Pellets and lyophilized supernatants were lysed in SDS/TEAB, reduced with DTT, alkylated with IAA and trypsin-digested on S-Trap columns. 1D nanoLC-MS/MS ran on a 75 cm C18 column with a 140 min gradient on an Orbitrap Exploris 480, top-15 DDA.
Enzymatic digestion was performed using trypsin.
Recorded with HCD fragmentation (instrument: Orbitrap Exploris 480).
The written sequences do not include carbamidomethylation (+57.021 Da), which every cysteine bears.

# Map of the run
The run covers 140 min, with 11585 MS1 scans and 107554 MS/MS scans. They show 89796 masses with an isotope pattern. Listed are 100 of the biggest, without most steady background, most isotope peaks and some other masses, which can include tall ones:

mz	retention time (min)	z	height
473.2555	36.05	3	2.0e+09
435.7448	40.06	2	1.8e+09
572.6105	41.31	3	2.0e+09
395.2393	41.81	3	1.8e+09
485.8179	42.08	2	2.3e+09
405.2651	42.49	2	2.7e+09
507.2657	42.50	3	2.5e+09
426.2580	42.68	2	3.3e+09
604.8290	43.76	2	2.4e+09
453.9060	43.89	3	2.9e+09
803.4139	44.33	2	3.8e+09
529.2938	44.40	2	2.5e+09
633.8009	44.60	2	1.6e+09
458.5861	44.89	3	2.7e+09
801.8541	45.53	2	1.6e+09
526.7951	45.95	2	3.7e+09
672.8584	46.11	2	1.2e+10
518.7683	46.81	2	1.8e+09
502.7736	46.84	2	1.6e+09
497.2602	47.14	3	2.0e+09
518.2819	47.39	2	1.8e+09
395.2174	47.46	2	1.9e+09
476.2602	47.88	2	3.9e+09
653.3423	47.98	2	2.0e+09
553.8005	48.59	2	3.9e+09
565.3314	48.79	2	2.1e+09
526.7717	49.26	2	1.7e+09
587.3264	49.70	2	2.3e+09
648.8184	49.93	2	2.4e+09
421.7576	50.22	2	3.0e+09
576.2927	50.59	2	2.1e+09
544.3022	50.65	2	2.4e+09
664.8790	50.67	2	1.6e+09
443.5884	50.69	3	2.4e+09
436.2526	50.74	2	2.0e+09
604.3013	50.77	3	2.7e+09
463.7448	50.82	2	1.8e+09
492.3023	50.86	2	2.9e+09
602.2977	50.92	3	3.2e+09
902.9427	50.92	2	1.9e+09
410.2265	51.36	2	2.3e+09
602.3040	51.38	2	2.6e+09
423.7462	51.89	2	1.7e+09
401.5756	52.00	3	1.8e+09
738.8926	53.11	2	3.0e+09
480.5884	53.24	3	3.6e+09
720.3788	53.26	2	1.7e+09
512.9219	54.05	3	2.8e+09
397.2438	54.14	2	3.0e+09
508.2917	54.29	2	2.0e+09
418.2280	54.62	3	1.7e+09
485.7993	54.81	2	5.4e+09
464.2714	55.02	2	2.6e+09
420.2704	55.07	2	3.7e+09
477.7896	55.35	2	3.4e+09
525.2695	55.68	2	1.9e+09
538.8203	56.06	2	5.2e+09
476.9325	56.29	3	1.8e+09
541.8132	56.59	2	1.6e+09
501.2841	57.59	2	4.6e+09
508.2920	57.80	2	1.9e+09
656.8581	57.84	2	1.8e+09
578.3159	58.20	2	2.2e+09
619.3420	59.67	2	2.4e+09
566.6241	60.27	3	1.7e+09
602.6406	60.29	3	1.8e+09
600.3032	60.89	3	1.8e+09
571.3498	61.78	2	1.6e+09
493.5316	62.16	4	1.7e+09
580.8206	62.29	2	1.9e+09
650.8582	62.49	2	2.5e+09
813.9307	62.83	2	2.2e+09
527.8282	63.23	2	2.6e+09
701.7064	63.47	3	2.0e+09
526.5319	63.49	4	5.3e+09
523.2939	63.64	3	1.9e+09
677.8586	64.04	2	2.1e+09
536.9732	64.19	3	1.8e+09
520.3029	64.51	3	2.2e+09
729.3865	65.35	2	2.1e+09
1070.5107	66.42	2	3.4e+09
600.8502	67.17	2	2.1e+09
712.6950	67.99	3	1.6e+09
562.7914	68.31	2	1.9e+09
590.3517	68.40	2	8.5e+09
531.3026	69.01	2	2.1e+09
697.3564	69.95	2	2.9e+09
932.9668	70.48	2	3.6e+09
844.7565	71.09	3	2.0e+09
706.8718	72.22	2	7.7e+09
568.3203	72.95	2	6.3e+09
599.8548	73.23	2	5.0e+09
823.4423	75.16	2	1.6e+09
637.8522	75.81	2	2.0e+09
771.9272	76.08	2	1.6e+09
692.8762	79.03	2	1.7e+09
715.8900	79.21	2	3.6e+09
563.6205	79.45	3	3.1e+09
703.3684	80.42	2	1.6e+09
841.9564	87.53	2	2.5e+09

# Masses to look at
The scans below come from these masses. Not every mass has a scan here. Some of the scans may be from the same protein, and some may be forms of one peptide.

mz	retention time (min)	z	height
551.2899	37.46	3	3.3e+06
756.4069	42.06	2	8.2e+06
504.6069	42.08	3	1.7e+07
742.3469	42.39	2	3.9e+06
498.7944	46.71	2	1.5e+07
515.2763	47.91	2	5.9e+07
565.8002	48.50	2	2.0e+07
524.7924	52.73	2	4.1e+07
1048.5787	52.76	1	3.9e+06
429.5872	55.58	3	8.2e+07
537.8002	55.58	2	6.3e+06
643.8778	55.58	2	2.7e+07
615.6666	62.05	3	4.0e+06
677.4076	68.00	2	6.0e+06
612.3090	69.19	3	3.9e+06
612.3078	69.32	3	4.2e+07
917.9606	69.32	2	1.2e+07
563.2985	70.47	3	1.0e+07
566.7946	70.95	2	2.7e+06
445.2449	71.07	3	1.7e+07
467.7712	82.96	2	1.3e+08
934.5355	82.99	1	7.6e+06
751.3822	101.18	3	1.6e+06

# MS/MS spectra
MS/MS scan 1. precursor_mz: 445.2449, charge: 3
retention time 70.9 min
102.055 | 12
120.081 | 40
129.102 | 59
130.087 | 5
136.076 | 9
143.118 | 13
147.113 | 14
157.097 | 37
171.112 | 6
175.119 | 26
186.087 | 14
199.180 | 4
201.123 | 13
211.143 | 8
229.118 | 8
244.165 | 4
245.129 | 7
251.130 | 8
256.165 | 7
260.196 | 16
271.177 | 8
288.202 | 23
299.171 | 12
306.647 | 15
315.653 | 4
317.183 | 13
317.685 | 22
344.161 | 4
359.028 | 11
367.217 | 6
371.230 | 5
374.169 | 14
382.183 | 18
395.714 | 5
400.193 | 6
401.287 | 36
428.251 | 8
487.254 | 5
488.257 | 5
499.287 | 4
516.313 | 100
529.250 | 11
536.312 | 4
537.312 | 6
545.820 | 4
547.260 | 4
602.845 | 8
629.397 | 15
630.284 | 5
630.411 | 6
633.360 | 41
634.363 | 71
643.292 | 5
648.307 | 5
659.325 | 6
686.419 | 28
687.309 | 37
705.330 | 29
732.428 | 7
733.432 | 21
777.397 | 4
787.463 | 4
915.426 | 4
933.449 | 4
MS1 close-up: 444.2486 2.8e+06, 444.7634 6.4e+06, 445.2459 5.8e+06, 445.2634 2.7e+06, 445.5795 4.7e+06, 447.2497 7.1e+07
Best match: ENRFTGLDLLR
Probability correct: 0.99
Peak annotations:
175.119 → y(1)
288.202 → y(2)
401.287 → y(3)
516.313 → y(4)
629.397 → y(5)
686.419 → y(6)
787.463 → y(7)
545.820 → y(9)(2+)
602.845 → y(10)(2+)
400.193 → b(3)
547.260 → b(4)
648.307 → b(5)
705.330 → b(6)
933.449 → b(8)
271.177 → y(2)-NH3
499.287 → y(4)-NH3
537.312 → y(9)-NH3(2+)
382.183 → b(3)-H2O
529.250 → b(4)-H2O
315.653 → b(5)-H2O(2+)
344.161 → b(6)-H2O(2+)
915.426 → b(8)-H2O
102.055 → a(1)
143.118 → GL-CO internal
171.112 → GL internal
201.123 → LD-CO internal
229.118 → LD internal
120.081 → imm F

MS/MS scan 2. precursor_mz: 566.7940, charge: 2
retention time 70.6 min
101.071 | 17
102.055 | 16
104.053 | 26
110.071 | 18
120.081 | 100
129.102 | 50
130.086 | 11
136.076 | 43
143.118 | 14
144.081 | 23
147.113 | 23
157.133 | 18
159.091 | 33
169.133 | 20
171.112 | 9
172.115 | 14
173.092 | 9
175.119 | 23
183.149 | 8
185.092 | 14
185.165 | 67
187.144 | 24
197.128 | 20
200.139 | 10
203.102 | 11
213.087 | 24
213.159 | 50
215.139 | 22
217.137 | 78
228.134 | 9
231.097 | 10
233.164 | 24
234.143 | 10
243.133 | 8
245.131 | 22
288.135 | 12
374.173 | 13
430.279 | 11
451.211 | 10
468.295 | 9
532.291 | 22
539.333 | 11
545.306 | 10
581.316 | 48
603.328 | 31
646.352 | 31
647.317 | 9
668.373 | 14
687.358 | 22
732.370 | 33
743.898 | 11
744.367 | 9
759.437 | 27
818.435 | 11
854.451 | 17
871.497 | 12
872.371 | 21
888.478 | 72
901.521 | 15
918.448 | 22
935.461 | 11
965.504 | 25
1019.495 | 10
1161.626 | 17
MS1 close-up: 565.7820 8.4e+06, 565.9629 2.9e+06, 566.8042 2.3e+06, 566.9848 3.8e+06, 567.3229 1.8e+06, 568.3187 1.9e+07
Best match: ITWEAPLM(ox)R
Probability correct: 0.99
Peak annotations:
175.119 → y(1)
532.291 → y(4)
603.328 → y(5)
732.370 → y(6)
918.448 → y(7)
1019.495 → y(8)
215.139 → b(2)
468.295 → y(4)-CH4SO
539.333 → y(5)-CH4SO
668.373 → y(6)-CH4SO
854.451 → y(7)-CH4SO
451.211 → y(7)-NH3(2+)
197.128 → b(2)-H2O
187.144 → a(2)
102.055 → imm E
104.053 → imm M
159.091 → imm W

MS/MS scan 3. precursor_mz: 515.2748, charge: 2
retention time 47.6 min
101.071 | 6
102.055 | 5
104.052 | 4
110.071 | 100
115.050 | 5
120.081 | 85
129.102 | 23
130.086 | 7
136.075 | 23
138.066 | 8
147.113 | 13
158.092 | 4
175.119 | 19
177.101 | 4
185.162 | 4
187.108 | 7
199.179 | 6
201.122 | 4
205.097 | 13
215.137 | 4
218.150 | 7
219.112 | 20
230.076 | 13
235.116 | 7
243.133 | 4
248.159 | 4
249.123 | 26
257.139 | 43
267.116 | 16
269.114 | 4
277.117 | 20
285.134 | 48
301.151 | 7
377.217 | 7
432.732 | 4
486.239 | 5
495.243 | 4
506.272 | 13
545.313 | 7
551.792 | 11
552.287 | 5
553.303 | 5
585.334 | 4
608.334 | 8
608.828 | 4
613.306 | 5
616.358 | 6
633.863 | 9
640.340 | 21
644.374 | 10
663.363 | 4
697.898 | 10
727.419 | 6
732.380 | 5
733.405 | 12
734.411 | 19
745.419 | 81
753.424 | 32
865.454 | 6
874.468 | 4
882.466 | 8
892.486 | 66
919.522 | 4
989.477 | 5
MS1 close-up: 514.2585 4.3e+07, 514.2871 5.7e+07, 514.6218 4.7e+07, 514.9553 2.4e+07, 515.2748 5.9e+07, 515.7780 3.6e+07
Best match: HFTVQLER
Probability correct: 0.99
Peak annotations:
175.119 → y(1)
644.374 → y(5)
745.419 → y(6)
892.486 → y(7)
285.134 → b(2)
613.306 → b(5)
158.092 → y(1)-NH3
874.468 → y(7)-H2O
257.139 → a(2)
506.272 → precursor-H2O(2+)
201.122 → TV internal
215.137 → LE-CO internal
243.133 → LE internal
249.123 → FT internal
101.071 → imm Q
102.055 → imm E
110.071 → imm H
120.081 → imm F

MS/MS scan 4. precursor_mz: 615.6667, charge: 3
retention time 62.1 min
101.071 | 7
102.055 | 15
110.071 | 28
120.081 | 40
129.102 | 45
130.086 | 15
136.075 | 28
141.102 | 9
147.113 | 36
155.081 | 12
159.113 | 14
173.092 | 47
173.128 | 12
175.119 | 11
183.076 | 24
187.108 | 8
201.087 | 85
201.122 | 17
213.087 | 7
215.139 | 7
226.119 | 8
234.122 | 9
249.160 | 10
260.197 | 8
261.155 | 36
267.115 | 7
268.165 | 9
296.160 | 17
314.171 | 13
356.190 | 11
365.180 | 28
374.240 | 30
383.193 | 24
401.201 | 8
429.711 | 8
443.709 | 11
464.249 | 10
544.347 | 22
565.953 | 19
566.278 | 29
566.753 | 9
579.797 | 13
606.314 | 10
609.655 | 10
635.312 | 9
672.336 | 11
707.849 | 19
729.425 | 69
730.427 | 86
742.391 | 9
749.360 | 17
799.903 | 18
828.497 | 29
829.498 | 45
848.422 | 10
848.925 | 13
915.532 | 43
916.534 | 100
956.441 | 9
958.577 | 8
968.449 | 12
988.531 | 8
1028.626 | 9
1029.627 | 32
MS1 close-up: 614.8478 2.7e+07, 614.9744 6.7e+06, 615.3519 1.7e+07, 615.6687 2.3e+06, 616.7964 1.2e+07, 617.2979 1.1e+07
Best match: RVYTDNHMNVIAVALK picked at isotope +1
Probability correct: 0.85
Peak annotations:
147.113 → y(1)
260.197 → y(2)
958.577 → y(9)
635.312 → b(5)
749.360 → b(6)
443.709 → b(7)(2+)
672.336 → b(11)(2+)
707.849 → b(12)(2+)
129.102 → y(1)-H2O
130.086 → y(1)-NH3
120.081 → b(2)-NH3(2+)
201.122 → b(3)-H2O(2+)
609.655 → precursor-NH3(3+)
110.071 → imm H
136.075 → imm Y

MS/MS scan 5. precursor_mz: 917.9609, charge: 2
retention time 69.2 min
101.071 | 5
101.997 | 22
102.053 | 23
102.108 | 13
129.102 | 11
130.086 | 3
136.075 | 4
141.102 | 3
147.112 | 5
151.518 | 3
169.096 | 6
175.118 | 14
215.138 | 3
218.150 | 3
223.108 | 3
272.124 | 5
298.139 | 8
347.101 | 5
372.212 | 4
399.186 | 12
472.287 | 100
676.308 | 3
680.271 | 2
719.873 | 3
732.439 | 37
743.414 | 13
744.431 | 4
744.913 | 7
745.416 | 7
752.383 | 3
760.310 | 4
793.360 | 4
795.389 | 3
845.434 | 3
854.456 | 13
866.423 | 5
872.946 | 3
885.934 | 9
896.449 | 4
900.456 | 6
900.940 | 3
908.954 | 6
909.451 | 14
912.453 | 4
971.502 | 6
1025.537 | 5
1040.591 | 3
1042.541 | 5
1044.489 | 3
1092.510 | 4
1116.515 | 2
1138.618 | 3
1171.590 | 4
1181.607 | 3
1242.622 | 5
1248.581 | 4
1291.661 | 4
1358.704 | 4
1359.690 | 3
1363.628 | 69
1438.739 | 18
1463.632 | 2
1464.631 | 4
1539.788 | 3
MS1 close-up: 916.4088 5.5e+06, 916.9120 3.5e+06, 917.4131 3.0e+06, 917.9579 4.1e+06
Best match: GCEIGYILADRDPVTR
Probability correct: 0.90
Peak annotations:
175.118 → y(1)
472.287 → y(4)
743.414 → y(6)
744.913 → y(13)(2+)
347.101 → b(3)
680.271 → b(6)
793.360 → b(7)
1092.510 → b(10)
1363.628 → b(12)
912.453 → y(8)-NH3
1025.537 → y(9)-NH3
1138.618 → y(10)-NH3
1358.704 → y(12)-NH3
908.954 → precursor-H2O(2+)
909.451 → precursor-NH3(2+)
136.075 → imm Y
745.416 → y(13)(2+) isotope

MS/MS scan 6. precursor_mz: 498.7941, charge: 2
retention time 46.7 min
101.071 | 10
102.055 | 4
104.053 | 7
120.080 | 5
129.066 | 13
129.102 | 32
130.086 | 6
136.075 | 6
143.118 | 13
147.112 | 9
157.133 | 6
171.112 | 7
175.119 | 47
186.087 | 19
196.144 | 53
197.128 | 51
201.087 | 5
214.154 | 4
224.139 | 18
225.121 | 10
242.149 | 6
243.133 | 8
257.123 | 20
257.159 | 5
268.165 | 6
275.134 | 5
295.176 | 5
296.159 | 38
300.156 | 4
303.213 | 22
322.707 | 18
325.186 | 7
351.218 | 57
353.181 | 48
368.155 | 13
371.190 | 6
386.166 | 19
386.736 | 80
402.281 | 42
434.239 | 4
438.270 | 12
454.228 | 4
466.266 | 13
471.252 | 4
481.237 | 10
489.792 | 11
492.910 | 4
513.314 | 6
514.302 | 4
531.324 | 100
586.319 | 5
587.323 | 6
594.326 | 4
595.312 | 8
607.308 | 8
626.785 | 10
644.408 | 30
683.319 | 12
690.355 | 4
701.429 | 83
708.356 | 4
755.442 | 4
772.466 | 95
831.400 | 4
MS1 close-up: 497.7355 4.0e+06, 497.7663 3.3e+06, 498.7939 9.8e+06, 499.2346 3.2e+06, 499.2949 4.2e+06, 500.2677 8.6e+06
Best match: (pyro)-QLQLLDRK
Probability correct: 0.99
Peak annotations:
147.112 → y(1)
303.213 → y(2)
531.324 → y(4)
644.408 → y(5)
322.707 → y(5)(2+)
772.466 → y(6)
386.736 → y(6)(2+)
225.121 → b(2)
353.181 → b(3)
466.266 → b(4)
129.102 → y(1)-H2O
130.086 → y(1)-NH3
513.314 → y(4)-H2O
514.302 → y(4)-NH3
257.159 → y(4)-H2O(2+)
755.442 → y(6)-NH3
197.128 → a(2)
325.186 → a(3)
438.270 → a(4)
489.792 → precursor-H2O(2+)
214.154 → LQ-CO internal
242.149 → LQ internal
101.071 → imm Q

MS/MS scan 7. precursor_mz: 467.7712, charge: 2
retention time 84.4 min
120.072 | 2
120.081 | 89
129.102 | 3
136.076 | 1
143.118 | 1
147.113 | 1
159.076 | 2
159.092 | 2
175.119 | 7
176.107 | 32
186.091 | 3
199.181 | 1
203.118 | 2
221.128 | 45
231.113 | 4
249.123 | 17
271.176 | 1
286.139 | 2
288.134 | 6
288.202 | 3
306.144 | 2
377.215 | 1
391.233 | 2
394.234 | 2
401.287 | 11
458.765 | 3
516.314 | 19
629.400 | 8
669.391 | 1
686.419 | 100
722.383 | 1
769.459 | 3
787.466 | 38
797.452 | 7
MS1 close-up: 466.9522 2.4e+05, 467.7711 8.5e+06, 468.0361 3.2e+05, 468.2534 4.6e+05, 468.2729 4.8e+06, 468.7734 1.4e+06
Compared with scan 1, the neutral mass is about 399.19 Da lighter. Shared peaks include scan 1's y(1), y(2), y(3), y(4), y(5), y(6) and y(7). Shifted by that mass: scan 1's b(5) to 249.123 (b(2) here), b(6) to 306.144 (b(3) here).
Best match: FTGLDLLR
Probability correct: 0.99
Peak annotations:
175.119 → y(1)
288.202 → y(2)
401.287 → y(3)
516.314 → y(4)
629.400 → y(5)
686.419 → y(6)
787.466 → y(7)
394.234 → y(7)(2+)
249.123 → b(2)
306.144 → b(3)
271.176 → y(2)-NH3
669.391 → y(6)-NH3
769.459 → y(7)-H2O
231.113 → b(2)-H2O
288.134 → b(3)-H2O
221.128 → a(2)
458.765 → precursor-H2O(2+)
159.076 → TG internal
286.139 → GLD internal
120.081 → imm F

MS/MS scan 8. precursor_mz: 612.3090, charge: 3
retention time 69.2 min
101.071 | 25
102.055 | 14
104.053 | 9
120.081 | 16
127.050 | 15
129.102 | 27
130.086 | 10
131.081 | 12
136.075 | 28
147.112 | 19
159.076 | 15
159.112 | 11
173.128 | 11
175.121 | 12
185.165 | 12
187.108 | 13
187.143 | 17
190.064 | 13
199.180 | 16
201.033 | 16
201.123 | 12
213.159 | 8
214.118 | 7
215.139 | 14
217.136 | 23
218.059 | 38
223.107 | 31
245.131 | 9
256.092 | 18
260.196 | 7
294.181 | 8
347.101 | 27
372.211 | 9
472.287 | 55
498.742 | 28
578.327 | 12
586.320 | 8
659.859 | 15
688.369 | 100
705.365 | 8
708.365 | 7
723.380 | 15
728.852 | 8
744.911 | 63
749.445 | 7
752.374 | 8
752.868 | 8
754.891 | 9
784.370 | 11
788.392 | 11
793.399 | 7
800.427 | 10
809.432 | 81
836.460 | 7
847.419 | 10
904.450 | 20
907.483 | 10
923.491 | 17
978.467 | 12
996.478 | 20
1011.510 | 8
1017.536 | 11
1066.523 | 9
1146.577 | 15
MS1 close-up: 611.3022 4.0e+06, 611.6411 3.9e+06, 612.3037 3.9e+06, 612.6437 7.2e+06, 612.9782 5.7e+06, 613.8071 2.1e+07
The same neutral mass as scan 5, at another charge and at about the same time. The peaks in common include that scan's b(3), y(1), y(4) and y(13)(2+).
Best match: GCEIGYILADRDPVTR
Probability correct: 0.99
Peak annotations:
175.121 → y(1)
472.287 → y(4)
372.211 → y(6)(2+)
578.327 → y(10)(2+)
659.859 → y(11)(2+)
688.369 → y(12)(2+)
744.911 → y(13)(2+)
809.432 → y(14)(2+)
218.059 → b(2)
347.101 → b(3)
800.427 → y(14)-H2O(2+)
190.064 → a(2)
173.128 → VT-CO internal
201.123 → VT internal
102.055 → imm E
136.075 → imm Y

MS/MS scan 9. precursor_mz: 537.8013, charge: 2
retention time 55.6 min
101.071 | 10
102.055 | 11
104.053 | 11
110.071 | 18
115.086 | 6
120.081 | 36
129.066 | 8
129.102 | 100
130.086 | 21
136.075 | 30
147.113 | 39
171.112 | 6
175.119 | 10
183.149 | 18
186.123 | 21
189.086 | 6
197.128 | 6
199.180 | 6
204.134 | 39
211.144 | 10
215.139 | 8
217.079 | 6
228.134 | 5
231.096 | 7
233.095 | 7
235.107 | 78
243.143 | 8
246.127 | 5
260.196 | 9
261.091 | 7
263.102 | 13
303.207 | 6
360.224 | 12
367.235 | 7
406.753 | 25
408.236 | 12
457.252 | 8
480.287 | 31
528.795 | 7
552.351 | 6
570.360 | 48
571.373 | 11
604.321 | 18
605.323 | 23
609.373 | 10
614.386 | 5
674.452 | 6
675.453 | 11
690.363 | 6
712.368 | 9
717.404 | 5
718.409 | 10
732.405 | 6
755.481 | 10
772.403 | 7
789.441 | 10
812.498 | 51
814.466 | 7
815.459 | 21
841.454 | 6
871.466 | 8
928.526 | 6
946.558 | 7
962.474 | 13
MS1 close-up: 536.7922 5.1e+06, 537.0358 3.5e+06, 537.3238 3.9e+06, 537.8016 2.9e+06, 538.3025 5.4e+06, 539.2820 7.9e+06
Best match: DFGGKPIGVGK
Probability correct: 0.99
Peak annotations:
147.113 → y(1)
204.134 → y(2)
360.224 → y(4)
570.360 → y(6)
755.481 → y(8)
812.498 → y(9)
406.753 → y(9)(2+)
480.287 → y(10)(2+)
263.102 → b(2)
772.403 → b(8)
871.466 → b(9)
129.102 → y(1)-H2O
130.086 → y(1)-NH3
186.123 → y(2)-H2O
235.107 → a(2)
528.795 → precursor-H2O(2+)
171.112 → IG internal
183.149 → PI-CO internal
211.144 → PI internal
243.143 → GGK internal
367.235 → PIGV internal
120.081 → imm F

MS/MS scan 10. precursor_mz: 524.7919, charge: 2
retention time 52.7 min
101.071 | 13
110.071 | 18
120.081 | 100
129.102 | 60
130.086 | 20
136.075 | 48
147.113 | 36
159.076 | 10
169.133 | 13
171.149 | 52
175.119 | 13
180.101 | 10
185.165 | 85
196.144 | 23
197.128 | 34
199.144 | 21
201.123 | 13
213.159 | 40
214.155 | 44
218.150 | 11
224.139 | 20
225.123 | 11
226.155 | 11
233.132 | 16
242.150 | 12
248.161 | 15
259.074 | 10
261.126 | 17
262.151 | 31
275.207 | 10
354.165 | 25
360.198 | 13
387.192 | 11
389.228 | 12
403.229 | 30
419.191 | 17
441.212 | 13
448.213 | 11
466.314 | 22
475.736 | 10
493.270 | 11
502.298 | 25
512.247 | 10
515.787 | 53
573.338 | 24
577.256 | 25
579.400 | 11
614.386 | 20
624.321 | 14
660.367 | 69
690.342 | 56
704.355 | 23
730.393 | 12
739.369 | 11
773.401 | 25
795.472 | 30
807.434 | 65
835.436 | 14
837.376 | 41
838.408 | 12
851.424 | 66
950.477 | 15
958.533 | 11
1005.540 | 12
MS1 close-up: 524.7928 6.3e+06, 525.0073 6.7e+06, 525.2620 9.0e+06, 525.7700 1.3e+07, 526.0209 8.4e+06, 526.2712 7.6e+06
Best match: QLFSAVGQAK
Probability correct: 0.99
Peak annotations:
147.113 → y(1)
218.150 → y(2)
403.229 → y(4)
502.298 → y(5)
573.338 → y(6)
660.367 → y(7)
807.434 → y(8)
242.150 → b(2)
129.102 → y(1)-H2O
130.086 → y(1)-NH3
201.123 → y(2)-NH3
224.139 → b(2)-H2O
225.123 → b(2)-NH3
101.071 → a(1)
214.155 → a(2)
515.787 → precursor-H2O(2+)
120.081 → imm F
Another precursor seems to contribute: RPVILTDYPKEIK (3+), giving b(4) 466.314, b(5) 579.400, y(5) 614.386, b(7) 795.472, b(8) 958.533

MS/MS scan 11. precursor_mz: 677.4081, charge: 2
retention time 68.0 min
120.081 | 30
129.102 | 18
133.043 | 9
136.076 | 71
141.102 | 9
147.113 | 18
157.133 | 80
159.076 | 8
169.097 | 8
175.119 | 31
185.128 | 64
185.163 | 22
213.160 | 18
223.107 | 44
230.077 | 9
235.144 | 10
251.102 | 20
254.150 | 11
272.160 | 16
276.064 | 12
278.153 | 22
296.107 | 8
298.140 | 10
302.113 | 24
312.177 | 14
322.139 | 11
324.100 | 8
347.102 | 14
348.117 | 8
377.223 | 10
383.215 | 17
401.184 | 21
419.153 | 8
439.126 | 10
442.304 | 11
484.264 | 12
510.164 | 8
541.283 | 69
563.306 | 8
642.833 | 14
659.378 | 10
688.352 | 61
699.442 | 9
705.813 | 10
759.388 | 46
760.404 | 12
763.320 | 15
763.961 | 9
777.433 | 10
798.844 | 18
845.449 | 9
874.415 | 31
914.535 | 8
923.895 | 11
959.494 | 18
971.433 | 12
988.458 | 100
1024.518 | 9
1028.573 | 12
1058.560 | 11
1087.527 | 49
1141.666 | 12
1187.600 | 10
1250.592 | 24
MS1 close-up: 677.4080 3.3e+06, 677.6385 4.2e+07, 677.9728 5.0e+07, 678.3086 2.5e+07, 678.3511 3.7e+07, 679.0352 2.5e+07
Best match: VILNNTGSLPVVK
Probability correct: 0.90
Peak annotations:
147.113 → y(1)
442.304 → y(4)
699.442 → y(7)
914.535 → y(9)
1028.573 → y(10)
1141.666 → y(11)
213.160 → b(2)
129.102 → y(1)-H2O
185.163 → a(2)
Another precursor seems to contribute: LASYADCYVNDAFGTAHR (3+), giving y(1) 175.119, b(2) 185.128, b(3) 272.160, y(2) 312.177, y(3) 383.215, y(4) 484.264, y(5) 541.283, y(6) 688.352, y(7) 759.388, y(8) 874.415, y(9) 988.458, y(10) 1087.527, y(11) 1250.592

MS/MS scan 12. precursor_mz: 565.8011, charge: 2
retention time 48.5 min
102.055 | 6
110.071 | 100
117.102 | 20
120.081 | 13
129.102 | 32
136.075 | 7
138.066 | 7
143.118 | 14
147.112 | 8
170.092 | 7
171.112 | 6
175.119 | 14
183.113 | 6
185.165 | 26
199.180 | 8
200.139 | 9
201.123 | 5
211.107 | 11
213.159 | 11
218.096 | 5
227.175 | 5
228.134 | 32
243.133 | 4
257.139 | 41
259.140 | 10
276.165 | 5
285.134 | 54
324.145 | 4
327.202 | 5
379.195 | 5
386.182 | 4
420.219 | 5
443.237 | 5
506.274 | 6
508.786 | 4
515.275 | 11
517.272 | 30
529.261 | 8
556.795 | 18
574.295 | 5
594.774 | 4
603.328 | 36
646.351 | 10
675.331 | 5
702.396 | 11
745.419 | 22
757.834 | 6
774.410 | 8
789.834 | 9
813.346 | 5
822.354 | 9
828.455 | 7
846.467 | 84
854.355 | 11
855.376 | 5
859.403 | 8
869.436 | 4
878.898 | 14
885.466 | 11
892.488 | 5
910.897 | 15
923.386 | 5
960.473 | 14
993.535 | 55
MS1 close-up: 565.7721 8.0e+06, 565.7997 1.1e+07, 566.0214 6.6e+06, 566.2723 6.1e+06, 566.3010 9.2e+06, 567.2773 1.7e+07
Relative to scan 3, this peptide measures about 101.05 Da heavier. Shared peaks include scan 3's b(2). Shifted by that mass: scan 3's y(1) to 276.165 (y(2) here), y(5) to 745.419 (y(6) here), y(6) to 846.467 (y(7) here), y(7) to 993.535 (y(8) here).
Best match: HFTVQLERT
Probability correct: 0.99
Peak annotations:
276.165 → y(2)
646.351 → y(5)
745.419 → y(6)
846.467 → y(7)
993.535 → y(8)
285.134 → b(2)
386.182 → b(3)
506.274 → b(8)(2+)
102.055 → y(1)-H2O
259.140 → y(2)-NH3
828.455 → y(7)-H2O
257.139 → a(2)
556.795 → precursor-H2O(2+)
183.113 → TV-H2O internal
201.123 → TV internal
243.133 → LE internal
110.071 → imm H
120.081 → imm F
Another precursor seems to contribute: VQVILECTEHKDSGM(ox)PGTSR (4+), giving y(1) 175.119, b(2) 228.134, b(3) 327.202, y(4) 420.219, y(5) 517.272, y(9) 923.386

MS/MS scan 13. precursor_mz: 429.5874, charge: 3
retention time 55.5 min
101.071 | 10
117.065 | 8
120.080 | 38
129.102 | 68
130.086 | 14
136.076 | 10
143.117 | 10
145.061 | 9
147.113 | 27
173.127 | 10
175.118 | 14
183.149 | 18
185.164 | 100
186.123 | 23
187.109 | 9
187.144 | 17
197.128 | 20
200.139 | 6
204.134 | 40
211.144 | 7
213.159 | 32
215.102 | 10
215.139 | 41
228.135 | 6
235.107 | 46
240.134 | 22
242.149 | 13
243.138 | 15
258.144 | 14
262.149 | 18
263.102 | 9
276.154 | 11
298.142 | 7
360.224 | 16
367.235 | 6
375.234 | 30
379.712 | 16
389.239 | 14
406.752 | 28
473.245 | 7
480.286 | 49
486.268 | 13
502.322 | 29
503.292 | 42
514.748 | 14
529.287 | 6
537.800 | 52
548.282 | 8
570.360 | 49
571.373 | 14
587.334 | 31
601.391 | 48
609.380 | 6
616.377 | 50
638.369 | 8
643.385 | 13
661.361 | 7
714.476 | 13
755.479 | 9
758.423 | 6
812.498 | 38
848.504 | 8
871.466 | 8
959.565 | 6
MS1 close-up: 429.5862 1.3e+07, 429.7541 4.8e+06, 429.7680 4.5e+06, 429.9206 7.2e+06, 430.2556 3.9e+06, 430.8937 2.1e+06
Relative to scan 9, this peptide measures about 212.15 Da heavier. The two peak together, so the shorter may have broken off the longer in the ion source. The peaks in common include that scan's y(1), y(2), y(4), y(6), y(8), y(9), y(9)(2+) and y(10)(2+).
Best match: IVDFGGKPIGVGK
Probability correct: 0.99
Peak annotations:
147.113 → y(1)
204.134 → y(2)
360.224 → y(4)
570.360 → y(6)
755.479 → y(8)
812.498 → y(9)
406.752 → y(9)(2+)
959.565 → y(10)
480.286 → y(10)(2+)
537.800 → y(11)(2+)
587.334 → y(12)(2+)
213.159 → b(2)
129.102 → y(1)-H2O
130.086 → y(1)-NH3
186.123 → y(2)-H2O
187.109 → y(2)-NH3
529.287 → y(11)-NH3(2+)
185.164 → a(2)
183.149 → PI-CO internal
211.144 → PI internal
215.102 → VD internal
235.107 → DF-CO internal
263.102 → DF internal
367.235 → PIGV internal
120.080 → imm F

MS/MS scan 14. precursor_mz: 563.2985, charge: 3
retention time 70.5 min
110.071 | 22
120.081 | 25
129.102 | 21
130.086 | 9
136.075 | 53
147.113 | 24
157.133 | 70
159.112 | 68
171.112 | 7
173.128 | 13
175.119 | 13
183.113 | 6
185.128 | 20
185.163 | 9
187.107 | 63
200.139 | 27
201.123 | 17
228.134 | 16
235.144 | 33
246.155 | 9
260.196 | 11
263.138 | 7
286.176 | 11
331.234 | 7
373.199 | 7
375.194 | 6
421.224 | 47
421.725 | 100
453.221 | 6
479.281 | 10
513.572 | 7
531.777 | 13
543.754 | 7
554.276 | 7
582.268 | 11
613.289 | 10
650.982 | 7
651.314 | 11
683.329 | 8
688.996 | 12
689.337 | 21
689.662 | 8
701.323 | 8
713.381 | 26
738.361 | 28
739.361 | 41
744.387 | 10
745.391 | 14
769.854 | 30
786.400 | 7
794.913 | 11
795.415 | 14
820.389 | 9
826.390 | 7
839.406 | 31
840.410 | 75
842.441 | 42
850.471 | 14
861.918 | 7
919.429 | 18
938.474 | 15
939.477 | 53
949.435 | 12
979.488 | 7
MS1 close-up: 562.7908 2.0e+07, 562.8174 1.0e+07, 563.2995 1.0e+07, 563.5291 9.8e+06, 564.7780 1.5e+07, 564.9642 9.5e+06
Best match: VYTDNHMNVIAVALK
Probability correct: 0.90
Peak annotations:
147.113 → y(1)
260.196 → y(2)
331.234 → y(3)
713.381 → y(13)(2+)
794.913 → y(14)(2+)
263.138 → b(2)
129.102 → y(1)-H2O
130.086 → y(1)-NH3
786.400 → y(14)-NH3(2+)
235.144 → a(2)
110.071 → imm H
136.075 → imm Y
795.415 → y(14)(2+) isotope
Another precursor seems to contribute: SVVTGVEMFR (2+), giving y(1) 175.119, b(2) 187.107, b(3) 286.176, y(4) 582.268, y(6) 738.361, y(7) 839.406, y(8) 938.474

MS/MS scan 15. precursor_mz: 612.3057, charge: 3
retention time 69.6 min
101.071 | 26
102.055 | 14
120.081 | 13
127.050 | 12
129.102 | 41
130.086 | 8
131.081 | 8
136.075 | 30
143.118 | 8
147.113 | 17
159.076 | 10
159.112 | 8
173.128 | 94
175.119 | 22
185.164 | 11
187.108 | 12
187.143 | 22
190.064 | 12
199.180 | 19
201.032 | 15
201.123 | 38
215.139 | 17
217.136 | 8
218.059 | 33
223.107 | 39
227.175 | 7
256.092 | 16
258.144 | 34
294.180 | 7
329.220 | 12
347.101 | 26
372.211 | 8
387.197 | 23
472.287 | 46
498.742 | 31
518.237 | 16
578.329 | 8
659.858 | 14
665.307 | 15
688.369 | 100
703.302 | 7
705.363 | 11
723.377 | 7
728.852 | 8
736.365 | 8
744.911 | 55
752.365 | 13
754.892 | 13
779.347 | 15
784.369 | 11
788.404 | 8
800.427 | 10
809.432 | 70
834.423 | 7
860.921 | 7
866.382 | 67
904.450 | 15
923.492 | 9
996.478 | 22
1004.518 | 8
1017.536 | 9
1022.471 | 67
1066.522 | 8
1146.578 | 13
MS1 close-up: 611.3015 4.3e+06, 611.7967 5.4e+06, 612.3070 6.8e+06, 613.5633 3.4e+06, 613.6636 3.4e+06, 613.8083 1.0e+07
The same precursor as scan 8 and at about the same time. The peaks in common include that scan's y(1), y(4), y(6)(2+), y(10)(2+), y(11)(2+), y(12)(2+), y(13)(2+) and y(14)(2+).
Best match: GCEIGYILADRDPVTR
Probability correct: 0.99
Peak annotations:
175.119 → y(1)
472.287 → y(4)
372.211 → y(6)(2+)
578.329 → y(10)(2+)
659.858 → y(11)(2+)
688.369 → y(12)(2+)
744.911 → y(13)(2+)
809.432 → y(14)(2+)
218.059 → b(2)
347.101 → b(3)
800.427 → y(14)-H2O(2+)
190.064 → a(2)
102.055 → imm E
136.075 → imm Y

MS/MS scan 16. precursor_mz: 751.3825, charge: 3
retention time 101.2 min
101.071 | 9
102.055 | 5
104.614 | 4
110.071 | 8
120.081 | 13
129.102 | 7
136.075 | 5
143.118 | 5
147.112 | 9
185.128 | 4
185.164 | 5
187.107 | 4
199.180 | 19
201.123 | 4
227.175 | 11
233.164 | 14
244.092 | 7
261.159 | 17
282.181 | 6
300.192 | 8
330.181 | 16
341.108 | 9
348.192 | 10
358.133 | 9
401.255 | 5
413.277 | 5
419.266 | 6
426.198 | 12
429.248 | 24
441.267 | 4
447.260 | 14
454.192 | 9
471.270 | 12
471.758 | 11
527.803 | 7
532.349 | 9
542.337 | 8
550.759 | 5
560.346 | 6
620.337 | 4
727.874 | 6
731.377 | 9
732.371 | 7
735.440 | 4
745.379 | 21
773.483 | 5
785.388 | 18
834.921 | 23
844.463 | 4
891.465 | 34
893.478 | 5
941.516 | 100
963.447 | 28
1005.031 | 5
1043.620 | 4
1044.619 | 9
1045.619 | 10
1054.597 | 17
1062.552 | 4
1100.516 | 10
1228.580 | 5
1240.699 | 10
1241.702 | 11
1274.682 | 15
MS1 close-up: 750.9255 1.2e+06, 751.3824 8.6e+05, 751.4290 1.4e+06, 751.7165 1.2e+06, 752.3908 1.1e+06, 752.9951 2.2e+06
Best match: QDNILVDLIQHPESTLCTR
Probability correct: 0.99
Peak annotations:
963.447 → y(8)
1100.516 → y(9)
550.759 → y(9)(2+)
1228.580 → y(10)
727.874 → y(12)(2+)
785.388 → y(13)(2+)
834.921 → y(14)(2+)
891.465 → y(15)(2+)
1005.031 → y(17)(2+)
1062.552 → y(18)(2+)
244.092 → b(2)
358.133 → b(3)
341.108 → b(3)-NH3
454.192 → b(4)-NH3
893.478 → b(8)-H2O
101.071 → a(1)
745.379 → precursor-H2O(3+)
441.267 → ILVD internal
102.055 → imm E
110.071 → imm H
Another precursor seems to contribute: FLSVLPLGGNNITR (2+), giving b(2) 261.159, b(3) 348.192, b(4) 447.260, b(5) 560.346, y(7) 731.377, y(8) 844.463, y(9) 941.516, y(10) 1054.597, y(12) 1240.699

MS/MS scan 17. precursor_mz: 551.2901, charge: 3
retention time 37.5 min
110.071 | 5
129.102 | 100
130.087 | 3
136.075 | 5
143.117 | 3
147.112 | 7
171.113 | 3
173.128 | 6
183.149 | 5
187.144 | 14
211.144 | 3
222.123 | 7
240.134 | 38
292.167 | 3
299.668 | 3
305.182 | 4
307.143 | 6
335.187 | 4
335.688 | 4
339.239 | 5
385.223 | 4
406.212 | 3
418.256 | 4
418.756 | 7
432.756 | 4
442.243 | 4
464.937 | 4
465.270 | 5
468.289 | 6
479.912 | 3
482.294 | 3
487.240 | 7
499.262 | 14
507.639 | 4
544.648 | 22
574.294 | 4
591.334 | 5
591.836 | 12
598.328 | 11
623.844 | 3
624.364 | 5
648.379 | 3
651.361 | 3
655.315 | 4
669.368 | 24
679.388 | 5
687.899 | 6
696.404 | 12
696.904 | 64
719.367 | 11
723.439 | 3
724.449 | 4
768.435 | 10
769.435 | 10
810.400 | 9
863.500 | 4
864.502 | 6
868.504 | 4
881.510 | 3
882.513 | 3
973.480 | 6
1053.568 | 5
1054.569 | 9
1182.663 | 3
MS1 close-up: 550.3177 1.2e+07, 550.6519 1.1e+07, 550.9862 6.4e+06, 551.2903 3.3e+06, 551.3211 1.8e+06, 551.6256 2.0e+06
Best match: TLKAQHPDANAVVCK
Probability correct: 0.90
Peak annotations:
147.112 → y(1)
307.143 → y(2)
406.212 → y(3)
973.480 → y(9)
487.240 → y(9)(2+)
655.315 → y(12)(2+)
719.367 → y(13)(2+)
479.912 → y(13)(3+)
679.388 → b(6)
574.294 → b(11)(2+)
129.102 → y(1)-H2O
130.087 → y(1)-NH3
187.144 → a(2)
110.071 → imm H
Another precursor seems to contribute: EKPLKGEVVAVGHGTK (3+), giving y(3) 305.182, y(4) 442.243, y(5) 499.262, y(6) 598.328, y(7) 669.368, y(8) 768.435, b(8) 881.510, y(11) 1053.568

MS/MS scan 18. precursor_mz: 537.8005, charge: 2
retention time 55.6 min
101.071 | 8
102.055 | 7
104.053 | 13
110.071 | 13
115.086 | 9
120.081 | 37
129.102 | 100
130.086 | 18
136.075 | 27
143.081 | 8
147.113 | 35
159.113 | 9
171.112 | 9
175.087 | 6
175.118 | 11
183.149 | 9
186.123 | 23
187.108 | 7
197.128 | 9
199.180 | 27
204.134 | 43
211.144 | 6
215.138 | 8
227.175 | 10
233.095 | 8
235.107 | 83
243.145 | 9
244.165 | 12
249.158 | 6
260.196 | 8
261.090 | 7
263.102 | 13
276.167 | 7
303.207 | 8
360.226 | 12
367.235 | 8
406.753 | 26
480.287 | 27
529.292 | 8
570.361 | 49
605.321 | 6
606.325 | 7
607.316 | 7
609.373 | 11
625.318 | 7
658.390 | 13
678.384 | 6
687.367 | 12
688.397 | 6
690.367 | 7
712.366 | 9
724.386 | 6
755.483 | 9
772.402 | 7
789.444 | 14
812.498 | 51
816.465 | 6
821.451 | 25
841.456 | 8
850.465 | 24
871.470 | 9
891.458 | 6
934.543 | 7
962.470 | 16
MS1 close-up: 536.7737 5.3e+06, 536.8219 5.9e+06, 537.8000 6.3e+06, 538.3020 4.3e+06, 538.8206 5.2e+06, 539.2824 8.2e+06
Same precursor as scan 9 and at about the same time. The peaks in common include that scan's y(1), y(2), y(4), y(6), y(8), y(9), y(9)(2+) and y(10)(2+).
Best match: DFGGKPIGVGK
Probability correct: 0.99
Peak annotations:
147.113 → y(1)
204.134 → y(2)
303.207 → y(3)
360.226 → y(4)
570.361 → y(6)
755.483 → y(8)
812.498 → y(9)
406.753 → y(9)(2+)
480.287 → y(10)(2+)
263.102 → b(2)
772.402 → b(8)
871.470 → b(9)
129.102 → y(1)-H2O
130.086 → y(1)-NH3
186.123 → y(2)-H2O
187.108 → y(2)-NH3
235.107 → a(2)
529.292 → precursor-NH3(2+)
171.112 → IG internal
183.149 → PI-CO internal
211.144 → PI internal
243.145 → GGK internal
367.235 → PIGV internal
120.081 → imm F

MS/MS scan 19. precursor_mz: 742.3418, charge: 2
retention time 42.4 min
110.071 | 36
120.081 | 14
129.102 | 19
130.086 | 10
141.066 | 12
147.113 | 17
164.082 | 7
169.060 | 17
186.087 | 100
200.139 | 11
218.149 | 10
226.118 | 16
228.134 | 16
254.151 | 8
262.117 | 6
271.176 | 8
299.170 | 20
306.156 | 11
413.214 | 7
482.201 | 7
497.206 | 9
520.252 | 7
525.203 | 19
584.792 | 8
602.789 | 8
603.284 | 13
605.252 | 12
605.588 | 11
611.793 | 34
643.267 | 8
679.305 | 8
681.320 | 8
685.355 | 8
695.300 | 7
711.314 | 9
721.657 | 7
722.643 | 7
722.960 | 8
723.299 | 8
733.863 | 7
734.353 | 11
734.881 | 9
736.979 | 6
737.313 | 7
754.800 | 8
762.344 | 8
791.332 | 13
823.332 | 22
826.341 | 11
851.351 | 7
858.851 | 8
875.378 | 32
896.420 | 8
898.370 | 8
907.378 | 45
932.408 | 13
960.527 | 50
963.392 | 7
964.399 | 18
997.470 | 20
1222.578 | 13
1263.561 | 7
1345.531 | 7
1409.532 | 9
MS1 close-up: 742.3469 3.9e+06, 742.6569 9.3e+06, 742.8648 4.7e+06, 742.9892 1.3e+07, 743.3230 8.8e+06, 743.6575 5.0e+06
Best match: FNPQTNTGQTYGR
Probability correct: 0.90
Peak annotations:
896.420 → y(8)
997.470 → y(9)
1222.578 → y(11)
611.793 → y(11)(2+)
262.117 → b(2)
602.789 → y(11)-H2O(2+)
603.284 → y(11)-NH3(2+)
120.081 → imm F
Another precursor seems to contribute: ANINPAHVDSEDHM(ox)ESNMAK (3+), giving y(1) 147.113, b(2) 186.087, y(2) 218.149, b(3) 299.170, b(4) 413.214, y(6) 679.305, y(7) 826.341, b(12) 1263.561, y(12) 1409.532

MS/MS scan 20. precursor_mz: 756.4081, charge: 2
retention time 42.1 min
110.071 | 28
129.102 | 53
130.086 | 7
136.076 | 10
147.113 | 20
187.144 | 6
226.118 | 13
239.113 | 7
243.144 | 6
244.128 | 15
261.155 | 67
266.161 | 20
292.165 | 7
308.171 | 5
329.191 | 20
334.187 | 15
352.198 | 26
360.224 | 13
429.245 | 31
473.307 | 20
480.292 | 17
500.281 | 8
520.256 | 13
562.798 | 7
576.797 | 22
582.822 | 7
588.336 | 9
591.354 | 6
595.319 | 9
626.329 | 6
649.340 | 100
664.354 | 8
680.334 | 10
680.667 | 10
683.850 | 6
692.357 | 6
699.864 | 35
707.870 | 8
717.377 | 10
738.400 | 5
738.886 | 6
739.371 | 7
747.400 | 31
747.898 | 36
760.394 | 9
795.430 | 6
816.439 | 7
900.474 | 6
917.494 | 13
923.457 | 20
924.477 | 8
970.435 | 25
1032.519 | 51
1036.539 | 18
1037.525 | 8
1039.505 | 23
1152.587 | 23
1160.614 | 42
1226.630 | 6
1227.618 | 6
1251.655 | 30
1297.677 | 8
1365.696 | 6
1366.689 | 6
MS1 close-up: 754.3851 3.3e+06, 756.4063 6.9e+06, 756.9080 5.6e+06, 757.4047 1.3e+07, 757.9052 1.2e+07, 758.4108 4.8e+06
Best match: ITHKDTVEDLVNK
Probability correct: 0.85
Alternative assignments: ITHKDSIEDLVNK 0.15
Peak annotations (best match):
147.113 → y(1)
261.155 → y(2)
360.224 → y(3)
473.307 → y(4)
588.336 → y(5)
717.377 → y(6)
816.439 → y(7)
917.494 → y(8)
1032.519 → y(9)
1160.614 → y(10)
1297.677 → y(11)
649.340 → y(11)(2+)
699.864 → y(12)(2+)
352.198 → b(3)
480.292 → b(4)
595.319 → b(5)
795.430 → b(7)
924.477 → b(8)
1039.505 → b(9)
520.256 → b(9)(2+)
1152.587 → b(10)
576.797 → b(10)(2+)
1251.655 → b(11)
626.329 → b(11)(2+)
1365.696 → b(12)
129.102 → y(1)-H2O
130.086 → y(1)-NH3
243.144 → y(2)-H2O
244.128 → y(2)-NH3
900.474 → y(8)-NH3
334.187 → b(3)-H2O
187.144 → a(2)
747.400 → precursor-H2O(2+)
747.898 → precursor-NH3(2+)
239.113 → TH internal
266.161 → HK internal
110.071 → imm H
1366.689 → b(12) isotope

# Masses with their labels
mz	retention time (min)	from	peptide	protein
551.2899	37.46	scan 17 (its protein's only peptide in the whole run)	TLKAQHPDANAVVCK	Uncharacterized protein (A0A3E4KVY0) (rests on one peptide)
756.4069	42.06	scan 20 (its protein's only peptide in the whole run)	ITHKDTVEDLVNK	purU (rests on one peptide)
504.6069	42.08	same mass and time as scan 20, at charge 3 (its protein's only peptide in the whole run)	ITHKDTVEDLVNK	purU (rests on one peptide)
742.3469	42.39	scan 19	FNPQTNTGQTYGR	histidine kinase (A0AAQ0LSV5)
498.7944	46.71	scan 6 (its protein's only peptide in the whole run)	(pyro)-QLQLLDRK	RteC protein (A0A7J5JAN8) (rests on one peptide)
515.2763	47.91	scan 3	HFTVQLER	tpl
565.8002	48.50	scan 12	HFTVQLERT	tpl
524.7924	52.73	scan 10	QLFSAVGQAK	proB
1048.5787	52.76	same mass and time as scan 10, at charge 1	QLFSAVGQAK	proB
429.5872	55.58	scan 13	IVDFGGKPIGVGK	proB
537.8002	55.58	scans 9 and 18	DFGGKPIGVGK	proB
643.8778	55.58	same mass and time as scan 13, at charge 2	IVDFGGKPIGVGK	proB
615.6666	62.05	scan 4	RVYTDNHMNVIAVALK picked at isotope +1	tpl
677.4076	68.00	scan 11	VILNNTGSLPVVK	histidine kinase (A0AAQ0LSV5)
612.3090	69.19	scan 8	GCEIGYILADRDPVTR	tpl
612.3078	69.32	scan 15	GCEIGYILADRDPVTR	tpl
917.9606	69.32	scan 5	GCEIGYILADRDPVTR	tpl
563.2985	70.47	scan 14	VYTDNHMNVIAVALK	tpl
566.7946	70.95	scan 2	ITWEAPLM(ox)R	tpl
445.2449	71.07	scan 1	ENRFTGLDLLR	tpl
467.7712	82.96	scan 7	FTGLDLLR	tpl
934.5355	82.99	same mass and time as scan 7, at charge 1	FTGLDLLR	tpl
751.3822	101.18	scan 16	QDNILVDLIQHPESTLCTR	proB

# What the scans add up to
- Scans 1, 2, 3, 4, 5, 7, 8, 12, 14 and 15: 8 peptides of Tyrosine phenol-lyase (tpl, A0A6N2T0D5, Bacteroides intestinalis). These scans cover residues 378-404, 410-425 and 440-457 of its 457 residues.
- Scans 9, 10, 13, 16 and 18: 4 peptides of Glutamate 5-kinase (proB, A0A139KUG3, Bacteroides intestinalis). These scans cover residues 100-109, 263-281 and 345-357 of its 386 residues.
- Scans 11 and 19: 2 peptides of histidine kinase (DWX27_01115, A0AAQ0LSV5, Bacteroides intestinalis). These scans cover residues 469-481 and 607-619 of its 1353 residues.